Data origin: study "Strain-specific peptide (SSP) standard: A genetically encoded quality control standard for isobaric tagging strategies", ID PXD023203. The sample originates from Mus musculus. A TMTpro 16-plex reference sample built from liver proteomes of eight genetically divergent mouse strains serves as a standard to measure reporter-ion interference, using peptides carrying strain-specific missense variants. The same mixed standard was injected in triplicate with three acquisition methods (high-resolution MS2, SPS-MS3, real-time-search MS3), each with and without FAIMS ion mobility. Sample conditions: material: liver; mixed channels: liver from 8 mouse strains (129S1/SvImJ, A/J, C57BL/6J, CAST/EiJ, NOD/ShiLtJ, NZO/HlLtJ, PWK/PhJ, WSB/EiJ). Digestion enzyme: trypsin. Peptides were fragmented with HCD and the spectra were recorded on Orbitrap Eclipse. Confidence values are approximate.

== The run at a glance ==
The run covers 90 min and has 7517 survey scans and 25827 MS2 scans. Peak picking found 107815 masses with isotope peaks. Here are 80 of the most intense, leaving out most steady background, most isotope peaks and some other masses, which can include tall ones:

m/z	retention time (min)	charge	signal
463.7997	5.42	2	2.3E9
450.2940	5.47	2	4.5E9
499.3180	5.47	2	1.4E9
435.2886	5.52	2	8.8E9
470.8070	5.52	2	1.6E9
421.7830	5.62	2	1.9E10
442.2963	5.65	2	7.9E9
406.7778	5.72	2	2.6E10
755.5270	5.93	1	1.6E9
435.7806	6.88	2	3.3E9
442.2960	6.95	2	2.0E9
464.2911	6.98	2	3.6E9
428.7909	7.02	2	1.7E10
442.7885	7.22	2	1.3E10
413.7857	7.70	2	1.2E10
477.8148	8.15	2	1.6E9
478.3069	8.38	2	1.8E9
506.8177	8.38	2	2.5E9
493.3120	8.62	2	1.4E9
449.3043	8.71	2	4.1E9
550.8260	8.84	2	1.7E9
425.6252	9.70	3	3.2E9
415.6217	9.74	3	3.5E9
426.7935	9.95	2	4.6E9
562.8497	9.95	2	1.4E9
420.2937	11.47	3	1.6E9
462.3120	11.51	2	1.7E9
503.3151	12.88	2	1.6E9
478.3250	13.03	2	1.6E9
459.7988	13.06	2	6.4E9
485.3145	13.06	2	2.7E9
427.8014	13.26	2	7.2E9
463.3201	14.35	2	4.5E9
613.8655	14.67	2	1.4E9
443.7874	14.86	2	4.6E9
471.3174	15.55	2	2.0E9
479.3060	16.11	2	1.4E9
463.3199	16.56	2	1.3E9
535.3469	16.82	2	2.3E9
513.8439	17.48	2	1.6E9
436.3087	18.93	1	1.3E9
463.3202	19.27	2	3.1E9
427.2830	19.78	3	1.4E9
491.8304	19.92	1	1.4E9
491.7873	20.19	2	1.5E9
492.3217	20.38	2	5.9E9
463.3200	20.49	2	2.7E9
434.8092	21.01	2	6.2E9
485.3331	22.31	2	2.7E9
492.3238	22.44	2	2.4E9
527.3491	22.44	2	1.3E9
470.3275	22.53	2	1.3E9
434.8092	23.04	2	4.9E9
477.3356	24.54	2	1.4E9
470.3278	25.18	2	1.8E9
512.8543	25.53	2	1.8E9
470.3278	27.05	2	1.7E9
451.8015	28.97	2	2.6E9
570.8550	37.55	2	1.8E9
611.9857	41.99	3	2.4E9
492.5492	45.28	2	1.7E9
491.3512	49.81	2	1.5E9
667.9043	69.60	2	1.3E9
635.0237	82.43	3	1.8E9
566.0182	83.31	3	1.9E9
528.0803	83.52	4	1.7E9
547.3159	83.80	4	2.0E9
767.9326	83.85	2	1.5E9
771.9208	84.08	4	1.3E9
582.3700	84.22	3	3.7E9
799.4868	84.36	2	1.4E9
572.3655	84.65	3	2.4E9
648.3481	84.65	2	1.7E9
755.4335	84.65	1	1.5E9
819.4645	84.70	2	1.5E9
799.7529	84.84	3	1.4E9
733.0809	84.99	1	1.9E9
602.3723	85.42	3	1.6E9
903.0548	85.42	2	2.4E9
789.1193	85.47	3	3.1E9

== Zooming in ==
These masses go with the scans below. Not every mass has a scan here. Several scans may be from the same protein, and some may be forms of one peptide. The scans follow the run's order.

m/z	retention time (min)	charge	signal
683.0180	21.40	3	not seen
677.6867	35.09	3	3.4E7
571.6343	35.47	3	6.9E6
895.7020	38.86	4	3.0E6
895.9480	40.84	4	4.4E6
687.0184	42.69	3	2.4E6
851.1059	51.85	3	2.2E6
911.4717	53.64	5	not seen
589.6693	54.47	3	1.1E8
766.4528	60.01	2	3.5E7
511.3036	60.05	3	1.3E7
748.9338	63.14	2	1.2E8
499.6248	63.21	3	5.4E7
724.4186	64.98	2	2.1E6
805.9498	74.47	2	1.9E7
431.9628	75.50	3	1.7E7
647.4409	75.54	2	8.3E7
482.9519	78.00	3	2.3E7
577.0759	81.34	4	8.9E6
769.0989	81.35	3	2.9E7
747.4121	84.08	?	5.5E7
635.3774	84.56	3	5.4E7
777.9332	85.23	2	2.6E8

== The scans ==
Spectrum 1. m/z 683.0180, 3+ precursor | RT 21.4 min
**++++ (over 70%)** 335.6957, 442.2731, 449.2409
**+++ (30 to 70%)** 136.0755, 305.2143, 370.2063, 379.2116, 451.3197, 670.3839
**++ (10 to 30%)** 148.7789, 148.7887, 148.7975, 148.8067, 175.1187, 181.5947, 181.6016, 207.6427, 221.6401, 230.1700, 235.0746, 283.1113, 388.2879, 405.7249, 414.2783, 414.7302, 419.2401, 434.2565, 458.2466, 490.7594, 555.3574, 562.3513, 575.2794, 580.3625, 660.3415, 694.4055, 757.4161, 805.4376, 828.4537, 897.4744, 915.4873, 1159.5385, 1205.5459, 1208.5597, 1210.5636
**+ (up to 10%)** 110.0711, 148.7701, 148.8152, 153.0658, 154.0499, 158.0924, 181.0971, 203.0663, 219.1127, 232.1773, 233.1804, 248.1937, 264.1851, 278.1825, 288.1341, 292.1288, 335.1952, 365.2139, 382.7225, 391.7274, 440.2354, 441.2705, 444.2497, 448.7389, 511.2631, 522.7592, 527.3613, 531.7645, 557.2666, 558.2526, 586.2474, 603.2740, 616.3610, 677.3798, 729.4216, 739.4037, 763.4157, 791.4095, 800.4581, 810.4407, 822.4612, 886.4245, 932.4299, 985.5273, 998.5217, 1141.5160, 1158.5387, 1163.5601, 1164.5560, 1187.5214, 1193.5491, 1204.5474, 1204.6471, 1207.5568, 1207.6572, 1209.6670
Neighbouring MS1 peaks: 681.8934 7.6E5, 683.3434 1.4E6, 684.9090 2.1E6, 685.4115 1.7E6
Labelled peaks:
451.3197 y1
580.3625 y2
694.4055 y3
822.4612 y4
985.5273 y5
442.2731 b1
221.6401 b1(2+)
555.3574 b2
278.1825 b2(2+)
670.3839 b3
335.6957 b3(2+)
757.4161 b4
379.2116 b4(2+)
828.4537 b5
414.7302 b5(2+)
915.4873 b6
458.2466 b6(2+)
531.7645 b7(2+)
562.3513 y2-18
677.3798 y3-17
805.4376 y4-17
739.4037 b4-18
370.2063 b4-18(2+)
810.4407 b5-18
405.7249 b5-18(2+)
897.4744 b6-18
449.2409 b6-18(2+)
998.5217 b7-64
522.7592 b7-18(2+)
414.2783 a1
527.3613 a2
729.4216 a4
800.4581 a5
203.0663 DS internal
235.0746 SM[+15.9949] internal
292.1288 YQ internal
110.0711 Imm-H
136.0755 Imm-Y
305.2143 whole tag
Peptide candidates:
#1 [+304.2071]-HIDSASM[+15.9949]YQNEK[+304.2071] (firm)

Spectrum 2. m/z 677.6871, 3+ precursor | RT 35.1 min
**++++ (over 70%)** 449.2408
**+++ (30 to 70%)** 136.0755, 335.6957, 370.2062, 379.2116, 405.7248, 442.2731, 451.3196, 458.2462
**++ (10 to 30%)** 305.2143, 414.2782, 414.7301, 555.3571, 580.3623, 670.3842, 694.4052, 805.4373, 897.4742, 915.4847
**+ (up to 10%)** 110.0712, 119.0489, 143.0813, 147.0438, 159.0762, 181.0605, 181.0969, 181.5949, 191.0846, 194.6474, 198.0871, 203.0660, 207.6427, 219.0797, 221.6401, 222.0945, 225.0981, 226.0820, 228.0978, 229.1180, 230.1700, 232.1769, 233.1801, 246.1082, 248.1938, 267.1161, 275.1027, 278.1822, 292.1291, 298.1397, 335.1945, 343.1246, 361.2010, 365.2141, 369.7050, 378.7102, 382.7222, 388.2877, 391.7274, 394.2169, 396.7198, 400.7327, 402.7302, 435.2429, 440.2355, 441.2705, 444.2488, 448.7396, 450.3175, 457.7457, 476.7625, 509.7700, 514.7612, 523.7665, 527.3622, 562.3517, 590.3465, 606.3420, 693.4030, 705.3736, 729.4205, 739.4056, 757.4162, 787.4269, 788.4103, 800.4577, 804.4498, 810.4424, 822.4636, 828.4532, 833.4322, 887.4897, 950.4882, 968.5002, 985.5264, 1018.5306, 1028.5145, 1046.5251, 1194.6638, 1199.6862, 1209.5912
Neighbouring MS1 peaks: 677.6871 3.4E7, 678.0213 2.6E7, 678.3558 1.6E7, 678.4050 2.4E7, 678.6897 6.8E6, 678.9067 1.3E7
Against scan 1, this peptide measures about 15.99 Da lighter. Recurring here: that scan's b5(2+), b6, b6(2+), y1, y2, y3, y4 and y5. Moved by the same mass, divided by the ion's charge: that scan's b7(2+) to 523.7665.
Labelled peaks:
451.3196 y1
580.3623 y2
694.4052 y3
822.4636 y4
985.5264 y5
442.2731 b1
221.6401 b1(2+)
555.3571 b2
278.1822 b2(2+)
670.3842 b3
335.6957 b3(2+)
757.4162 b4
379.2116 b4(2+)
828.4532 b5
414.7301 b5(2+)
915.4847 b6
458.2462 b6(2+)
1046.5251 b7
523.7665 b7(2+)
1209.5912 b8
562.3517 y2-18
804.4498 y4-18
805.4373 y4-17
402.7302 y4-18(2+)
968.5002 y5-17
739.4056 b4-18
370.2062 b4-18(2+)
810.4424 b5-18
405.7248 b5-18(2+)
897.4742 b6-18
449.2408 b6-18(2+)
1028.5145 b7-18
514.7612 b7-18(2+)
414.2782 a1
527.3622 a2
729.4205 a4
800.4577 a5
887.4897 a6
1018.5306 a7
159.0762 SA internal
191.0846 SM-28 internal
203.0660 DS internal
219.0797 SM internal
228.0978 SAS-18 internal
229.1180 ID internal
246.1082 SAS internal
292.1291 YQ internal
110.0712 Imm-H
136.0755 Imm-Y
305.2143 whole tag
Peptide candidates:
#1 [+304.2071]-HIDSASMYQNEK[+304.2071] (firm)

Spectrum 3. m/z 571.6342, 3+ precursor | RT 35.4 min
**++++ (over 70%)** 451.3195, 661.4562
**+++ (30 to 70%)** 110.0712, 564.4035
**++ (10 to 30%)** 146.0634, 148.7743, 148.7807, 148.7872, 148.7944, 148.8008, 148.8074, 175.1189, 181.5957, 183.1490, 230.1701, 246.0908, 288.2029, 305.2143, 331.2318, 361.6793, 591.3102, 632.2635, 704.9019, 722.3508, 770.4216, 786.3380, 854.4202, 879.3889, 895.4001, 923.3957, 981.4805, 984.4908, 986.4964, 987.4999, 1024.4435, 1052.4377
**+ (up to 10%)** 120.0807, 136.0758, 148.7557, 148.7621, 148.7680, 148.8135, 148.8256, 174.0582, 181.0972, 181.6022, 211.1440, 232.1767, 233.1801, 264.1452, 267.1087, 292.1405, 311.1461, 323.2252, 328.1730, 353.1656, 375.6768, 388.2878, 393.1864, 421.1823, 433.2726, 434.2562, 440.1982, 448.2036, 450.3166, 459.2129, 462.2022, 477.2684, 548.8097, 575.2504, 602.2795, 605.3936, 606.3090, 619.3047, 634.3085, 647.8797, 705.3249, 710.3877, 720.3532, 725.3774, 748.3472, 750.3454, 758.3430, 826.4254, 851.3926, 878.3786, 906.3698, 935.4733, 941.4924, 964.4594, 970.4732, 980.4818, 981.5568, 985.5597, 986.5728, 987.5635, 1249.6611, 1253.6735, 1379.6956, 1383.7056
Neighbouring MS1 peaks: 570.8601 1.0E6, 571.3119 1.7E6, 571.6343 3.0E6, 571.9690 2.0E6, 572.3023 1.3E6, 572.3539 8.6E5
Labelled peaks:
451.3195 y1
564.4035 y2
661.4562 y3
331.2318 y3(2+)
647.8797 y9(2+)
704.9019 y10(2+)
770.4216 y11(2+)
174.0582 b1
632.2635 b5
786.3380 b7
923.3957 b8
462.2022 b8(2+)
1052.4377 b9
575.2504 b10(2+)
906.3698 b8-17
146.0634 a1
758.3430 a7
895.4001 a8
1024.4435 a9
292.1405 PGH internal
328.1730 NGR internal
421.1823 PGHE internal
459.2129 MNGR internal
110.0712 Imm-H
305.2143 whole tag
Peptide candidates:
#1 [+42.0106]-MMNGRPGHEPLK[+304.2071] (firm)

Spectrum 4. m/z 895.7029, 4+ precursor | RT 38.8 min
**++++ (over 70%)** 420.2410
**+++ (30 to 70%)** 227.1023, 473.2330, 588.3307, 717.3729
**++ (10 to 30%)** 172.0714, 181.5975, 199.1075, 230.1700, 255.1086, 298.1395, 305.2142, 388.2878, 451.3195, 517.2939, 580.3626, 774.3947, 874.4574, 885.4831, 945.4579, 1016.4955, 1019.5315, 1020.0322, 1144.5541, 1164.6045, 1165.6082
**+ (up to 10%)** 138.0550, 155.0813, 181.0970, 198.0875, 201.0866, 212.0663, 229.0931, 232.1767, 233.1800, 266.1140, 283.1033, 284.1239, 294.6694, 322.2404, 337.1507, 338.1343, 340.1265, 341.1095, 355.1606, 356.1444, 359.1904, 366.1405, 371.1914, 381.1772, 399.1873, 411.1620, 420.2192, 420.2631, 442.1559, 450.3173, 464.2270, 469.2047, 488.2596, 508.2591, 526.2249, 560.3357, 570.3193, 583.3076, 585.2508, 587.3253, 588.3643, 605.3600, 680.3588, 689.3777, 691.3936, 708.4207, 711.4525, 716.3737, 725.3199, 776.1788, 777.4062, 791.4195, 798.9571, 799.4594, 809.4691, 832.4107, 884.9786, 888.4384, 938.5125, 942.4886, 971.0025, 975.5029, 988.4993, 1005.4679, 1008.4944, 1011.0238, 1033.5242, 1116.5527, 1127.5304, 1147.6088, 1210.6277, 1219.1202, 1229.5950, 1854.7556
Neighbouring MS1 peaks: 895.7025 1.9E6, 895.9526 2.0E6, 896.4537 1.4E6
Labelled peaks:
451.3195 y1
580.3626 y2
708.4207 y3
809.4691 y4
938.5125 y5
1164.6045 y7
798.9571 y8(2+)
884.9786 y10(2+)
942.4886 y11(2+)
971.0025 y12(2+)
1019.5315 y13(2+)
420.2410 b1
517.2939 b2
588.3307 b3
717.3729 b4
774.3947 b5
888.4384 b6
945.4579 b7
1016.4955 b8
1144.5541 b9
691.3936 y3-17
1011.0238 y13-17(2+)
570.3193 b3-18
1127.5304 b9-17
560.3357 a3
689.3777 a4
988.4993 a8
1116.5527 a9
155.0813 PG internal
172.0714 GN internal
181.0970 TP-18 internal
199.1075 TP internal
201.0866 AE internal
227.1023 PE internal
229.0931 GNG internal
298.1395 PAE internal
337.1507 QPE-18 internal
338.1343 PEE-18 internal
355.1606 QPE internal
356.1444 PEE internal
399.1873 PEAT internal
442.1559 PGDGD internal
469.2047 PAEGN internal
526.2249 PAEGNG internal
585.2508 PEETQ internal
605.3600 GDK[+304.2071] internal
874.4574 PGDGDK[+304.2071] internal
305.2142 whole tag
799.4594 y8(2+) isotope
1020.0322 y13(2+) isotope
1165.6082 y7 isotope
Peptide candidates:
#1 [+304.2071]-DPAEGNGAQPEATPGDGDK[+304.2071]PEETQEK[+304.2071] (firm)

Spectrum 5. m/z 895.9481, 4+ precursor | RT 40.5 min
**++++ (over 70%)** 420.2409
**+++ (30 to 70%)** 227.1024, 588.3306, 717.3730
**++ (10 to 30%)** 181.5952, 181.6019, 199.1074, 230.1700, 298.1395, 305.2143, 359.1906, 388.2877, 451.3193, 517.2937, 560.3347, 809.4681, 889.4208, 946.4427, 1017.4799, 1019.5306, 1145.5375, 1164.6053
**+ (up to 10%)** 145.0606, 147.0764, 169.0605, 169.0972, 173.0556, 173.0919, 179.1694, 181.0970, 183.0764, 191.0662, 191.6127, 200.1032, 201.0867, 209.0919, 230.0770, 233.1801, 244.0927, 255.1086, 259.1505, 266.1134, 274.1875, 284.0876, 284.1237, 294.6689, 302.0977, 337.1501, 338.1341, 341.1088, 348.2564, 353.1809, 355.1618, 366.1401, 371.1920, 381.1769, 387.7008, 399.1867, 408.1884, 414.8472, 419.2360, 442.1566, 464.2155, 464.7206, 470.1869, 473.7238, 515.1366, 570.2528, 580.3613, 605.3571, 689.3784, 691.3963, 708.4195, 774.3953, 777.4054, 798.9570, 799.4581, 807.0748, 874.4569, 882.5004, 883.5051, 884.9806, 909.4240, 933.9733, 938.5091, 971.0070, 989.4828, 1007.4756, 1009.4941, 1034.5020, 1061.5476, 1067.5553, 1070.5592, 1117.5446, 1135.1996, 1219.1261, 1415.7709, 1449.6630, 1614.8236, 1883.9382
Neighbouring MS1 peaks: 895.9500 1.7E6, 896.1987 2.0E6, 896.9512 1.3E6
Against scan 4, the neutral mass is about 0.98 Da heavier. The peaks in common include scan 4's y3, y4, y5, y7, y8(2+), y10(2+), y12(2+) and y13(2+). Moved by the same mass: that scan's b6 to 889.4208, b7 to 946.4427, b8 to 1017.4799, b9 to 1145.5375.
Labelled peaks:
451.3193 y1
580.3613 y2
708.4195 y3
809.4681 y4
938.5091 y5
1067.5553 y6
1164.6053 y7
798.9570 y8(2+)
884.9806 y10(2+)
971.0070 y12(2+)
1019.5306 y13(2+)
420.2409 b1
517.2937 b2
588.3306 b3
717.3730 b4
774.3953 b5
889.4208 b6
946.4427 b7
1017.4799 b8
1145.5375 b9
691.3963 y3-17
933.9733 y11-17(2+)
1061.5476 y14-17(2+)
560.3347 a3
689.3784 a4
989.4828 a8
1117.5446 a9
145.0606 GN[+0.9840]-28 internal
169.0972 PA internal
173.0556 GN[+0.9840] internal
173.0919 AT internal
181.0970 TP-18 internal
183.0764 AE-18 internal
199.1074 TP internal
200.1032 AQ internal
201.0867 AE internal
209.0919 PE-18 internal
227.1024 PE internal
230.0770 GN[+0.9840]G internal
244.0927 N[+0.9840]GA internal
284.0876 EGN[+0.9840]-18 internal
298.1395 PAE internal
302.0977 EGN[+0.9840] internal
337.1501 QPE-18 internal
355.1618 QPE internal
399.1867 PEAT internal
442.1566 PGDGD internal
470.1869 PAEGN[+0.9840] internal
605.3571 GDK[+304.2071] internal
874.4569 PGDGDK[+304.2071] internal
305.2143 whole tag
799.4581 y8(2+) isotope
Peptide candidates:
#1 [+304.2071]-DPAEGN[+0.9840]GAQPEATPGDGDK[+304.2071]PEETQEK[+304.2071] (firm)

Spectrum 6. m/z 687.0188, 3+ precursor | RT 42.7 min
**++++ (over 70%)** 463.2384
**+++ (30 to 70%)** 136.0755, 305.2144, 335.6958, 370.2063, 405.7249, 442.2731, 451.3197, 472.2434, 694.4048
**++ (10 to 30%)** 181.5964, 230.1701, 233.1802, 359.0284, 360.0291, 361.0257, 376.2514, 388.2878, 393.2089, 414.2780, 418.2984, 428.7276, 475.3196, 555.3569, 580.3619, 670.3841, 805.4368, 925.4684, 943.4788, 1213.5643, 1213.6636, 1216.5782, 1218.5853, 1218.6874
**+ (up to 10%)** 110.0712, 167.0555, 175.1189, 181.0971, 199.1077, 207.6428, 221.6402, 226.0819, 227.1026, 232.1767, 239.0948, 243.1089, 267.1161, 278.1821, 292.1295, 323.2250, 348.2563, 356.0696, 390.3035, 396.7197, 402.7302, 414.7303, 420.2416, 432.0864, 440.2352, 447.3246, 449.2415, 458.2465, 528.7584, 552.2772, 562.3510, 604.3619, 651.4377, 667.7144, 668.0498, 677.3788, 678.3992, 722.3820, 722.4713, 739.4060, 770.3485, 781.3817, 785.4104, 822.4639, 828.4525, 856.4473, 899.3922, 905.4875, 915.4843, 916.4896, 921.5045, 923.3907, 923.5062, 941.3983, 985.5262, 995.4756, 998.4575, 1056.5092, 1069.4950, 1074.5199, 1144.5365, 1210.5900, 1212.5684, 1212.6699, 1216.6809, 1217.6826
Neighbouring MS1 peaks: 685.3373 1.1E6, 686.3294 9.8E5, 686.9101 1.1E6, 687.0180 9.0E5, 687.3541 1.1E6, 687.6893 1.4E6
Against scan 2, the neutral mass is about 28.00 Da heavier. Shared peaks include that scan's b2(2+), b3, b3(2+), y1, y2, y3, y4 and y5. Shifted by that mass, divided by the ion's charge: scan 2's b4 to 785.4104, b4(2+) to 393.2089, b5 to 856.4473, b5(2+) to 428.7276, b6 to 943.4788.
Labelled peaks:
451.3197 y1
580.3619 y2
694.4048 y3
822.4639 y4
985.5262 y5
442.2731 b1
221.6402 b1(2+)
555.3569 b2
278.1821 b2(2+)
670.3841 b3
335.6958 b3(2+)
785.4104 b4
393.2089 b4(2+)
856.4473 b5
428.7276 b5(2+)
943.4788 b6
472.2434 b6(2+)
1074.5199 b7
562.3510 y2-18
677.3788 y3-17
805.4368 y4-17
402.7302 y4-18(2+)
925.4684 b6-18
463.2384 b6-18(2+)
1056.5092 b7-18
528.7584 b7-18(2+)
414.2780 a1
828.4525 a5
915.4843 a6
243.1089 QN internal
292.1295 YQ internal
110.0712 Imm-H
136.0755 Imm-Y
305.2144 whole tag
916.4896 a6 isotope
Peptide candidates:
#1 [+304.2071]-HIDS[+27.9949]ASMYQNEK[+304.2071] (good)

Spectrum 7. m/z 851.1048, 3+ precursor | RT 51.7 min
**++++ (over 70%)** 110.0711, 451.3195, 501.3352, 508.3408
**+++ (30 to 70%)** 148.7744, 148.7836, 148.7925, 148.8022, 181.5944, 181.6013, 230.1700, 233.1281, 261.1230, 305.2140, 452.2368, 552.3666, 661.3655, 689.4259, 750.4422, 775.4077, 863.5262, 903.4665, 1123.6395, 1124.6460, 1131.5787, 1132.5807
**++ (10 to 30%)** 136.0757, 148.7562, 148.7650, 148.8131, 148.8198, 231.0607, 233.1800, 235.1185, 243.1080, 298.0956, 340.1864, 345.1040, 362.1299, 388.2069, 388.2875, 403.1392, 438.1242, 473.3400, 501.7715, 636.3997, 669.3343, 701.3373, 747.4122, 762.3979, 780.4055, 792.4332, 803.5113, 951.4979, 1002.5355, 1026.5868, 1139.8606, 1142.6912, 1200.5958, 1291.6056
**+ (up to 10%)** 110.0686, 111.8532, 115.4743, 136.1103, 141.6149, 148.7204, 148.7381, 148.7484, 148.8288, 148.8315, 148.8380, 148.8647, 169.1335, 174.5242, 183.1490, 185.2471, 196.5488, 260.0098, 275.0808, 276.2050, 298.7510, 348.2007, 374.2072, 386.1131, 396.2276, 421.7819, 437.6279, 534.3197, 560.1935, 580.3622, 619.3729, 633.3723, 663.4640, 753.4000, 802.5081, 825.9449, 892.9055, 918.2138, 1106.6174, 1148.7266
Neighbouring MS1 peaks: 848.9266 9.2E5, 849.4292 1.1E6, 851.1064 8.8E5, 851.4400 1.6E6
Labelled peaks:
451.3195 y1
508.3408 y2
636.3997 y3
750.4422 y4
863.5262 y5
1026.5868 y6
1123.6395 y7
501.3352 b2
661.3655 b3
775.4077 b4
903.4665 b5
1002.5355 b6
1131.5787 b7
1291.6056 b8
619.3729 y3-17
1106.6174 y7-17
473.3400 a2
633.3723 a3
747.4122 a4
374.2072 PYL internal
403.1392 C[+57.0215]NQ internal
110.0711 Imm-H
136.0757 Imm-Y
305.2140 whole tag
1124.6460 y7 isotope
1132.5807 b7 isotope
Peptide candidates:
#1 [+304.2071]-PVC[+57.0215]NQVEC[+57.0215]HPYLNQGK[+304.2071] (firm)

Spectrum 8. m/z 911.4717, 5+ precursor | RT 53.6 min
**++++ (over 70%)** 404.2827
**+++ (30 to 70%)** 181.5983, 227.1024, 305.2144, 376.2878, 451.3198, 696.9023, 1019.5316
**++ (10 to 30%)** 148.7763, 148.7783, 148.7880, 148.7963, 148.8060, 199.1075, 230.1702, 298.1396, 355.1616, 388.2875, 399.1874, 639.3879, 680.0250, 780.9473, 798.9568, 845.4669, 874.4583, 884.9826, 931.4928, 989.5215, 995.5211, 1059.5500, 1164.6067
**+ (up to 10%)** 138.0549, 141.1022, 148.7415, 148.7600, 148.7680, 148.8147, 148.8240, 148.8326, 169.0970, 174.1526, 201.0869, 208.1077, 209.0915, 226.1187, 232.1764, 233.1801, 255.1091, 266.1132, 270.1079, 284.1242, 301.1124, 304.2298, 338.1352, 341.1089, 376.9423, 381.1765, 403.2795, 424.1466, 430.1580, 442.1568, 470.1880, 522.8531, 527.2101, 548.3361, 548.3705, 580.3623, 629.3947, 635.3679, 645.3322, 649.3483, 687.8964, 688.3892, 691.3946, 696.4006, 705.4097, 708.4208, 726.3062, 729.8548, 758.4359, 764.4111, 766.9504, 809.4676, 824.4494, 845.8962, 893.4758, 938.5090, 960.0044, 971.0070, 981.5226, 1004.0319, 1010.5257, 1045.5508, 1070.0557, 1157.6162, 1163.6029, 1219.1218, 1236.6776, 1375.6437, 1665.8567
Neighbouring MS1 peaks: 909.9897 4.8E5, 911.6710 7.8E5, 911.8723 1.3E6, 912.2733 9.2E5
Against scan 5, the neutral mass is about 972.56 Da heavier. Shared peaks include that scan's y3, y4, y5, y7, y8(2+), y10(2+), y12(2+) and y13(2+).
Labelled peaks:
451.3198 y1
580.3623 y2
708.4208 y3
809.4676 y4
938.5090 y5
1164.6067 y7
798.9568 y8(2+)
884.9826 y10(2+)
971.0070 y12(2+)
1019.5316 y13(2+)
680.0250 y13(3+)
1070.0557 y14(2+)
404.2827 b1
629.3947 b3
758.4359 b4
845.4669 b5
639.3879 b6(2+)
696.9023 b7(2+)
780.9473 b9(2+)
931.4928 b12(2+)
960.0044 b13(2+)
995.5211 b14(2+)
1059.5500 b15(2+)
691.3946 y3-17
1010.5257 y13-18(2+)
687.8964 b7-18(2+)
688.3892 b7-17(2+)
1163.6029 b17-18(2+)
376.2878 a1
141.1022 PA-28 internal
169.0970 PA internal
199.1075 TP internal
201.0869 AE internal
209.0915 PE-18 internal
226.1187 PQ internal
227.1024 PE internal
270.1079 PGD internal
284.1242 DPA internal
298.1396 PAE internal
301.1124 GN[+0.9840]GA internal
355.1616 PQE internal
399.1874 PEAT internal
442.1568 PGDGD internal
470.1880 PAEGN[+0.9840] internal
527.2101 PAEGN[+0.9840]G internal
548.3361 K[+304.2071]D internal
635.3679 SK[+304.2071]D internal
764.4111 ESK[+304.2071]D internal
874.4583 PGDGDK[+304.2071] internal
989.5215 PQESK[+304.2071]D internal
305.2144 whole tag
Peptide candidates:
#1 [+304.2071]-VPQESK[+304.2071]DPAEGN[+0.9840]GAQPEATPGDGDK[+304.2071]PEETQEK[+304.2071] (good)

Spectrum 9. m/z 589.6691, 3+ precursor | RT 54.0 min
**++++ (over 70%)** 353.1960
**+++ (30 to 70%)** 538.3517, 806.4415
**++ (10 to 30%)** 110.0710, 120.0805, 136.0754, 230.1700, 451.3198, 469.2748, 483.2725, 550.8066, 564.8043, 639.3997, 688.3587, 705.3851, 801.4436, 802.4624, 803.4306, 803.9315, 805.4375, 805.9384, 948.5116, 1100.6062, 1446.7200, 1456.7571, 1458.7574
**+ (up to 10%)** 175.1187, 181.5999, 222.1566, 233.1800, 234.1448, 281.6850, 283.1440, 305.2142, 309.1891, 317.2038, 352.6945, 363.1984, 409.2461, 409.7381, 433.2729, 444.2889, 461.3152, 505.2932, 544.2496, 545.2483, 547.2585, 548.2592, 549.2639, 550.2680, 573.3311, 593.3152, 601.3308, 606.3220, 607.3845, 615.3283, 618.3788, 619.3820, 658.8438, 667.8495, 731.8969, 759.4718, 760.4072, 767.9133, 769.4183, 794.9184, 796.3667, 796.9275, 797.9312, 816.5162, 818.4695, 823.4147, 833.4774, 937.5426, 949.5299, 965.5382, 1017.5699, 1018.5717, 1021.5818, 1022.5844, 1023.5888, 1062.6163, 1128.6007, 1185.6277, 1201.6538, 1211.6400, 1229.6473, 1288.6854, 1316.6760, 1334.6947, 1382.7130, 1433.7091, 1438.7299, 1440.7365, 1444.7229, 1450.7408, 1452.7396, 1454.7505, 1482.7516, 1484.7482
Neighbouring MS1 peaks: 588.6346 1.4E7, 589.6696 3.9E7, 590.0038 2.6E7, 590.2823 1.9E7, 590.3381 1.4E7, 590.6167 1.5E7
Labelled peaks:
451.3198 y1
538.3517 y2
639.3997 y3
802.4624 y4
949.5299 y5
1062.6163 y6
461.3152 b1
705.3851 b3
353.1960 b3(2+)
818.4695 b4
409.7381 b4(2+)
965.5382 b5
483.2725 b5(2+)
1128.6007 b6
564.8043 b6(2+)
1229.6473 b7
615.3283 b7(2+)
1316.6760 b8
658.8438 b8(2+)
1288.6854 y8-18
573.3311 b2-17
688.3587 b3-17
801.4436 b4-17
948.5116 b5-17
1211.6400 b7-18
606.3220 b7-18(2+)
937.5426 a5
1100.6062 a6
1201.6538 a7
120.0805 Imm-F
136.0754 Imm-Y
305.2142 whole tag
Peptide candidates:
#1 [+304.2071]-REDIFYTSK[+304.2071] (firm)

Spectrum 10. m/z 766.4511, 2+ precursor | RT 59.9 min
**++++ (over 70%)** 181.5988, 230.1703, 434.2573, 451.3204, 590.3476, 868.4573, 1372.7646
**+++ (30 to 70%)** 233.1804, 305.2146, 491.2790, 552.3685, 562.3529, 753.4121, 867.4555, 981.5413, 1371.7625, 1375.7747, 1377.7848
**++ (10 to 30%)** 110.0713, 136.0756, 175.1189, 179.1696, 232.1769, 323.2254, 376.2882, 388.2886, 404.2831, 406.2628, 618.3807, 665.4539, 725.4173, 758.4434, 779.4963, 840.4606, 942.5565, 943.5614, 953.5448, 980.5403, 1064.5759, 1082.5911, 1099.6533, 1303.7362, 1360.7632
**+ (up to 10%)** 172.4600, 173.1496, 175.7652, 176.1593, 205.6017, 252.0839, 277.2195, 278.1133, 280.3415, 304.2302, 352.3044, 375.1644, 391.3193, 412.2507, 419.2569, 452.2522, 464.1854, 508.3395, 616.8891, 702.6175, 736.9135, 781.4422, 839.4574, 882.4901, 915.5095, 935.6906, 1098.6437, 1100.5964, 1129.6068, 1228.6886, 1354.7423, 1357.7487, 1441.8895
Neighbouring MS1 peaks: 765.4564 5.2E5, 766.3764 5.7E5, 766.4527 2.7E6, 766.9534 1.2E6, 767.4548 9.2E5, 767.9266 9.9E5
Labelled peaks:
451.3204 y1
552.3685 y2
665.4539 y3
779.4963 y4
942.5565 y5
1098.6437 y7
434.2573 b1
491.2790 b2
590.3476 b3
753.4121 b4
867.4555 b5
980.5403 b6
406.2628 a1
562.3529 a3
725.4173 a4
839.4574 a5
136.0756 Imm-Y
305.2146 whole tag
1099.6533 y7 isotope
Peptide candidates:
#1 [+304.2071]-EGVYNLTK[+304.2071] (firm)

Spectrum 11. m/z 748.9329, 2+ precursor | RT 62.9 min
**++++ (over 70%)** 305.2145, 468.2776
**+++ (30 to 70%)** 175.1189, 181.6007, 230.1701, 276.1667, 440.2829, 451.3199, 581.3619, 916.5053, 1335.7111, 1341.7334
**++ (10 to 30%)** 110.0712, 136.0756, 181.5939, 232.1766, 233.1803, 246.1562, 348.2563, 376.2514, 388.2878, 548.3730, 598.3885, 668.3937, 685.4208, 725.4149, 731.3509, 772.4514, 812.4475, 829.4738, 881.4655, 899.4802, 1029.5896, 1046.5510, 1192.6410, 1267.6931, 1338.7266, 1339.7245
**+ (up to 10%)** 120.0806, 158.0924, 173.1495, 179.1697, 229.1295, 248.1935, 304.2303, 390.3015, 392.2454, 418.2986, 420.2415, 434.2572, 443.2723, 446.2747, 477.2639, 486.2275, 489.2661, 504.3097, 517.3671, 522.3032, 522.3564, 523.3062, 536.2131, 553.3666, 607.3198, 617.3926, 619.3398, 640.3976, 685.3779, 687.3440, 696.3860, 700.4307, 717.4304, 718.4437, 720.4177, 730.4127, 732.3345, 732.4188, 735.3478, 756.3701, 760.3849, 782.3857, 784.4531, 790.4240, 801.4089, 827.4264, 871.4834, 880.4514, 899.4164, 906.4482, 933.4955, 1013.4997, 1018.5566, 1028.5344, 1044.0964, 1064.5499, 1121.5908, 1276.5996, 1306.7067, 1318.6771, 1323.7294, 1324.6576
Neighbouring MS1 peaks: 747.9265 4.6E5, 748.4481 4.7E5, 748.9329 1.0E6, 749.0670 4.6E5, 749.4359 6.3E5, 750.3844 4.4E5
Labelled peaks:
451.3199 y1
598.3885 y2
685.4208 y3
772.4514 y4
829.4738 y5
916.5053 y6
1029.5896 y7
468.2776 b1
581.3619 b2
668.3937 b3
725.4149 b4
812.4475 b5
899.4802 b6
1046.5510 b7
881.4655 b6-18
1028.5344 b7-18
440.2829 a1
553.3666 a2
640.3976 a3
784.4531 a5
871.4834 a6
1018.5566 a7
120.0806 Imm-F
136.0756 Imm-Y
305.2145 whole tag
Peptide candidates:
#1 [+304.2071]-YISGSSFK[+304.2071] (firm)

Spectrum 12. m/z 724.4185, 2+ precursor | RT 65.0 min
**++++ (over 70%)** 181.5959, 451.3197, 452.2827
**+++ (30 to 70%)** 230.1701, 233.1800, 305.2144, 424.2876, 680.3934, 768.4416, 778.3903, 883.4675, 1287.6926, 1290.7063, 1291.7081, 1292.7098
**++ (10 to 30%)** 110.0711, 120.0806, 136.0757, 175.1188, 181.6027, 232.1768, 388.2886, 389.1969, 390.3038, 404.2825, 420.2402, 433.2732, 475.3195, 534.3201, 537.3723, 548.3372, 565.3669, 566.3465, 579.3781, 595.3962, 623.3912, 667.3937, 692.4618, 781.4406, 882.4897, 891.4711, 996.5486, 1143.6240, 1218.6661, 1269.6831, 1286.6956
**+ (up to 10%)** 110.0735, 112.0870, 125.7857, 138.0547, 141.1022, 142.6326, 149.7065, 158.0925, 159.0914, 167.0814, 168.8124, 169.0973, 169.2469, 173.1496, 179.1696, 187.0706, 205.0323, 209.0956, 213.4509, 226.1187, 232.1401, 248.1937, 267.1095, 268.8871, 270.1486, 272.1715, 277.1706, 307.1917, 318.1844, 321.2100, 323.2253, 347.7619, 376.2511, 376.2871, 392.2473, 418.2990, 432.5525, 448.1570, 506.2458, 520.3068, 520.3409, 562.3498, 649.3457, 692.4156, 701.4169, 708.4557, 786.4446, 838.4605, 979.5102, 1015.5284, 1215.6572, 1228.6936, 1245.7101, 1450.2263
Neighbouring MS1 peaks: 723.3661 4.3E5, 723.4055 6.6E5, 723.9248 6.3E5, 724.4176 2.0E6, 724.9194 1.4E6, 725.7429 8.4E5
Labelled peaks:
451.3197 y1
566.3465 y2
667.3937 y3
768.4416 y4
883.4675 y5
996.5486 y6
452.2827 b1
565.3669 b2
680.3934 b3
781.4406 b4
882.4897 b5
548.3372 y2-18
979.5102 b6-18
424.2876 a1
537.3723 a2
120.0806 Imm-F
305.2144 whole tag
Peptide candidates:
#1 [+304.2071]-FIDTTS[+27.9949]K[+304.2071] (good)

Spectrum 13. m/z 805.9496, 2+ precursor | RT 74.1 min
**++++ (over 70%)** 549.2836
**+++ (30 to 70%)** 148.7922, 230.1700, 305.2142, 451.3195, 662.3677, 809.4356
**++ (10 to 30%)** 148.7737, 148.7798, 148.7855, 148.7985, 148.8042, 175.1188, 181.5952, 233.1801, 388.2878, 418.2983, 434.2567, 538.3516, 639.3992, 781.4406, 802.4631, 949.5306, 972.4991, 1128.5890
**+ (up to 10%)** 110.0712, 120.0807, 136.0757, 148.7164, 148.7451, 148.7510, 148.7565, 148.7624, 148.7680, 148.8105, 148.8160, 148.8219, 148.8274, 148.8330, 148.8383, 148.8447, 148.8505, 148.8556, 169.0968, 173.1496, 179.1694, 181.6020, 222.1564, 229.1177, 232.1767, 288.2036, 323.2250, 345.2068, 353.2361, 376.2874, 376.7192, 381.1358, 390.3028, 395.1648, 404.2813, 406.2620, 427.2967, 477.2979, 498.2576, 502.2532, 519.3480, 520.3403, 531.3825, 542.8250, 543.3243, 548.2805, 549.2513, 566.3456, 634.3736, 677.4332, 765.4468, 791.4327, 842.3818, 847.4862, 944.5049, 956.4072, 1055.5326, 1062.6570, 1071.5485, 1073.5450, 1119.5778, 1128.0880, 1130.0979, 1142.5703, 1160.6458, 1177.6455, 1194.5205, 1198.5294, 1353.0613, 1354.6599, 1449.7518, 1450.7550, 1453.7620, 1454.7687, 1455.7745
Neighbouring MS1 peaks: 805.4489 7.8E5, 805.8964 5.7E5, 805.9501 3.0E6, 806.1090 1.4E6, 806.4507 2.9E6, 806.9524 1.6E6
Against scan 9, the neutral mass is about 156.10 Da lighter. Shared peaks include scan 9's y1, y2, y3, y4 and y5. Moved by the same mass: scan 9's b3 to 549.2836 (b2 here), b4 to 662.3677 (b3 here), b5 to 809.4356 (b4 here), b6 to 972.4991 (b5 here), b7 to 1073.5450 (b6 here).
Labelled peaks:
451.3195 y1
538.3516 y2
639.3992 y3
802.4631 y4
949.5306 y5
1177.6455 y7
434.2567 b1
549.2836 b2
662.3677 b3
809.4356 b4
972.4991 b5
1073.5450 b6
520.3403 y2-18
791.4327 b4-18
1055.5326 b6-18
1142.5703 b7-18
406.2620 a1
634.3736 a3
781.4406 a4
944.5049 a5
229.1177 DI internal
120.0807 Imm-F
136.0757 Imm-Y
305.2142 whole tag
Peptide candidates:
#1 [+304.2071]-EDIFYTSK[+304.2071] (firm)

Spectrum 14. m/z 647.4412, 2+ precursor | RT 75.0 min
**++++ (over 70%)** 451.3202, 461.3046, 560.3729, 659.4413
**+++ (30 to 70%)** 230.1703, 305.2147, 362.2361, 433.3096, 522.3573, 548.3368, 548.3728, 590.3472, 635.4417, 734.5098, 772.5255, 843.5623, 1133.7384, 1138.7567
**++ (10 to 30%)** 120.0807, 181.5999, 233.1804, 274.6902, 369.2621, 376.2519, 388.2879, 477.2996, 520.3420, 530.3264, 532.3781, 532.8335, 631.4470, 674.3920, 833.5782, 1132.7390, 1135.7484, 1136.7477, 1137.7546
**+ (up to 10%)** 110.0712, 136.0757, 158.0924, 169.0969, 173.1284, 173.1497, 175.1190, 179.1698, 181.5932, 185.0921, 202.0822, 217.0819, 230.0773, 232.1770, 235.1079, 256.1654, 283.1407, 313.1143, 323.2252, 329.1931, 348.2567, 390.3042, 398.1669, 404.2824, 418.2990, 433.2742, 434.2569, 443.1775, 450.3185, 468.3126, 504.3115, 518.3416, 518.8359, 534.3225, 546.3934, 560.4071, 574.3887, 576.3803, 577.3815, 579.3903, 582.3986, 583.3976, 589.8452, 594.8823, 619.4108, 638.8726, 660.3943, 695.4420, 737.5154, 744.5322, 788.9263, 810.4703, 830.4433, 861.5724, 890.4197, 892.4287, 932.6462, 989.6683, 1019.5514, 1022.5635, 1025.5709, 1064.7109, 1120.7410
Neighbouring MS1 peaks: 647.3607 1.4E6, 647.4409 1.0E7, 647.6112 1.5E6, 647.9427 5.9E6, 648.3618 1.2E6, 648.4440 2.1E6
Labelled peaks:
451.3202 y1
522.3573 y2
635.4417 y3
734.5098 y4
833.5782 y5
932.6462 y6
362.2361 b1
461.3046 b2
560.3729 b3
659.4413 b4
772.5255 b5
843.5623 b6
433.3096 a2
532.3781 a3
631.4470 a4
744.5322 a5
305.2147 whole tag
Peptide candidates:
#1 [+304.2071]-GVVVLAK[+304.2071] (firm)

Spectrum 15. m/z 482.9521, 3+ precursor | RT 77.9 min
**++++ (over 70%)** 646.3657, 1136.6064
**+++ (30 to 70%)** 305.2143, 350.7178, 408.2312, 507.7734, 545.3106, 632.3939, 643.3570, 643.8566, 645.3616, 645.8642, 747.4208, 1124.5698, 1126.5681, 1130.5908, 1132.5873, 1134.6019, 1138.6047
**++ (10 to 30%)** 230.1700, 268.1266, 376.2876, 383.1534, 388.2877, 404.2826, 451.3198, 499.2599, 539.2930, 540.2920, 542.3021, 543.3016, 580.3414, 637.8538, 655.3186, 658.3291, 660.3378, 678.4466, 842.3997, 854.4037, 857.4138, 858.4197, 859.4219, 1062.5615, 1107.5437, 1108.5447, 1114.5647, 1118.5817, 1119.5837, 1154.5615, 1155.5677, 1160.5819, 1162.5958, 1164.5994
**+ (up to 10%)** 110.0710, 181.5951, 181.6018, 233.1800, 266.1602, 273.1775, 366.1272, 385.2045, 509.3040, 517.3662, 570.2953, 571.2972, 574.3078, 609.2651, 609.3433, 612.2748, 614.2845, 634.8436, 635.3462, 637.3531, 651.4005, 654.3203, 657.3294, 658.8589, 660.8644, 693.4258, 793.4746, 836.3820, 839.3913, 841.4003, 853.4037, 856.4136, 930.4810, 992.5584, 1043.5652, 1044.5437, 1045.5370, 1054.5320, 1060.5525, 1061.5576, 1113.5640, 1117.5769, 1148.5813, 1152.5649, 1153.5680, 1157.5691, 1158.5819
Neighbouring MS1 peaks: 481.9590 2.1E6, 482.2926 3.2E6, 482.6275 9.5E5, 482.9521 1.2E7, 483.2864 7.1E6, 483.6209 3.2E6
Labelled peaks:
451.3198 y1
678.4466 y3
408.2312 y4(2+)
930.4810 y5
1043.5652 y6
404.2826 b1
517.3662 b2
632.3939 b3
376.2876 a1
305.2143 whole tag
Peptide candidates:
#1 [+304.2071]-VLDDLNK[+304.2071] plus a sodium ion in place of a proton (+21.982 Da), site not determined (tentative)

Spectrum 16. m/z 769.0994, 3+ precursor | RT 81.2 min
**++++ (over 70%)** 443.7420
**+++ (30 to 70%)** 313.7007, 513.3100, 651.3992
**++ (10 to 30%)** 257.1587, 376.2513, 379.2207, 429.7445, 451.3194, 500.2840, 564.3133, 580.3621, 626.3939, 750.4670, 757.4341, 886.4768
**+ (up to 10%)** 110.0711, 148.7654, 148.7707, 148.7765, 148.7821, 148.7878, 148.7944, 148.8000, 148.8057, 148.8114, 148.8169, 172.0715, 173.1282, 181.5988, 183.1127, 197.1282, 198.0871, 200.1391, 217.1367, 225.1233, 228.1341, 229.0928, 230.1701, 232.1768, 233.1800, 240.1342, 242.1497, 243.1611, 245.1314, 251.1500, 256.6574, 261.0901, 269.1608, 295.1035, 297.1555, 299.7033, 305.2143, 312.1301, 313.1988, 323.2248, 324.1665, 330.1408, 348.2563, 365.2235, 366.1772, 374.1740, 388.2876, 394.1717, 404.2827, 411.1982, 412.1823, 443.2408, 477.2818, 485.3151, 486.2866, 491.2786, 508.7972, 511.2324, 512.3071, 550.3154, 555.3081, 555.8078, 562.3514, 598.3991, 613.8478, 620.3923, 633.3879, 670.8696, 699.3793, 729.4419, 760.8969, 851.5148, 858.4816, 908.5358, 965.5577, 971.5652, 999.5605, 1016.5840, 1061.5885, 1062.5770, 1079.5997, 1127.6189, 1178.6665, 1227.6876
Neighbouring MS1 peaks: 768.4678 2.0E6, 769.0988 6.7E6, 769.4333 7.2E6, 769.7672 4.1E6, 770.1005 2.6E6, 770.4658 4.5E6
Labelled peaks:
451.3194 y1
580.3621 y2
651.3992 y3
750.4670 y4
851.5148 y5
908.5358 y6
965.5577 y7
1079.5997 y8
1178.6665 y9
376.2513 b1
513.3100 b2
257.1587 b2(2+)
626.3939 b3
313.7007 b3(2+)
757.4341 b4
379.2207 b4(2+)
886.4768 b5
443.7420 b5(2+)
999.5605 b6
500.2840 b6(2+)
1127.6189 b7
564.3133 b7(2+)
613.8478 b8(2+)
670.8696 b9(2+)
699.3793 b10(2+)
562.3514 y2-18
633.3879 y3-18
1061.5885 y8-18
1062.5770 y8-17
491.2786 b6-18(2+)
555.3081 b7-18(2+)
348.2563 a1
485.3151 a2
598.3991 a3
729.4419 a4
858.4816 a5
971.5652 a6
172.0715 NG internal
200.1391 QV-28 internal
217.1367 LM-28 internal
228.1341 QV internal
229.0928 NGG internal
242.1497 IQ internal
245.1314 LM internal
251.1500 HL internal
261.0901 ME internal
330.1408 NGGT internal
374.1740 LME internal
511.2324 HLME internal
110.0711 Imm-H
305.2143 whole tag
555.8078 b7-18(2+) isotope
Peptide candidates:
#1 [+304.2071]-AHLMEIQVNGGTVAEK[+304.2071] (firm)

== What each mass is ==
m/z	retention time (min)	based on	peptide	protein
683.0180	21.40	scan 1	[+304.2071]-HIDSASM[+15.9949]YQNEK[+304.2071]	Akr1c6
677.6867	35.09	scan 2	[+304.2071]-HIDSASMYQNEK[+304.2071]	Akr1c6
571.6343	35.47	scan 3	[+42.0106]-MMNGRPGHEPLK[+304.2071]	Ndufc2
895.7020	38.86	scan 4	[+304.2071]-DPAEGNGAQPEATPGDGDK[+304.2071]PEETQEK[+304.2071]	Ganab
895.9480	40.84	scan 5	[+304.2071]-DPAEGN[+0.9840]GAQPEATPGDGDK[+304.2071]PEETQEK[+304.2071]	Ganab
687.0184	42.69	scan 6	[+304.2071]-HIDS[+27.9949]ASMYQNEK[+304.2071]	Akr1c6
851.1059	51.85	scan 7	[+304.2071]-PVC[+57.0215]NQVEC[+57.0215]HPYLNQGK[+304.2071]	Akr1c6
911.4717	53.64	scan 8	[+304.2071]-VPQESK[+304.2071]DPAEGN[+0.9840]GAQPEATPGDGDK[+304.2071]PEETQEK[+304.2071]	Ganab
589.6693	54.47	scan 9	[+304.2071]-REDIFYTSK[+304.2071]	Akr1c6 (or a close relative)
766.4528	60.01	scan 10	[+304.2071]-EGVYNLTK[+304.2071]	Pecr
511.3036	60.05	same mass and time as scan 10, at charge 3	[+304.2071]-EGVYNLTK[+304.2071]	Pecr
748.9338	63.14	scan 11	[+304.2071]-YISGSSFK[+304.2071]	Akr1c6
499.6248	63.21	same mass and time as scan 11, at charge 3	[+304.2071]-YISGSSFK[+304.2071]	Akr1c6
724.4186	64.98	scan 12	[+304.2071]-FIDTTS[+27.9949]K[+304.2071]	Rpl3 (or a close relative)
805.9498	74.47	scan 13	[+304.2071]-EDIFYTSK[+304.2071]	Akr1c6 (or a close relative)
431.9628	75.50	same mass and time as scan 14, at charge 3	[+304.2071]-GVVVLAK[+304.2071]	Akr1c6
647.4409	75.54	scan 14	[+304.2071]-GVVVLAK[+304.2071]	Akr1c6
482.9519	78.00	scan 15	[+304.2071]-VLDDLNK[+304.2071] plus a sodium ion in place of a proton (+21.982 Da), site not determined (only a guess)	Akr1c6, if the peptide is right
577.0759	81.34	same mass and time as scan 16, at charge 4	[+304.2071]-AHLMEIQVNGGTVAEK[+304.2071]	Rpl3
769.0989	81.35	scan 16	[+304.2071]-AHLMEIQVNGGTVAEK[+304.2071]	Rpl3
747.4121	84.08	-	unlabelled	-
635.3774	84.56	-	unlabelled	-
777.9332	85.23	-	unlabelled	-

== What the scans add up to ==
- Scans 1, 2, 6, 7, 9, 11, 13 and 14: 6 peptides of Estradiol 17 beta-dehydrogenase 5 (Akr1c6, P70694). These scans cover residues 48-59, 76-84, 186-201, 264-270 and 305-312 of its 323 residues. 2 of the peptides could also come from a close relative. Scan 15 may belong here too.
- Scans 4, 5 and 8: 2 peptides of Neutral alpha-glucosidase AB (Ganab, Q8BHN3). These scans cover residues 186-217 of its 944 residues.
- Scans 12 and 16: 2 peptides of Large ribosomal subunit protein uL3 (Rpl3, P27659). These scans cover residues 178-193 and 367-373 of its 403 residues. 1 of the peptides could also come from a close relative.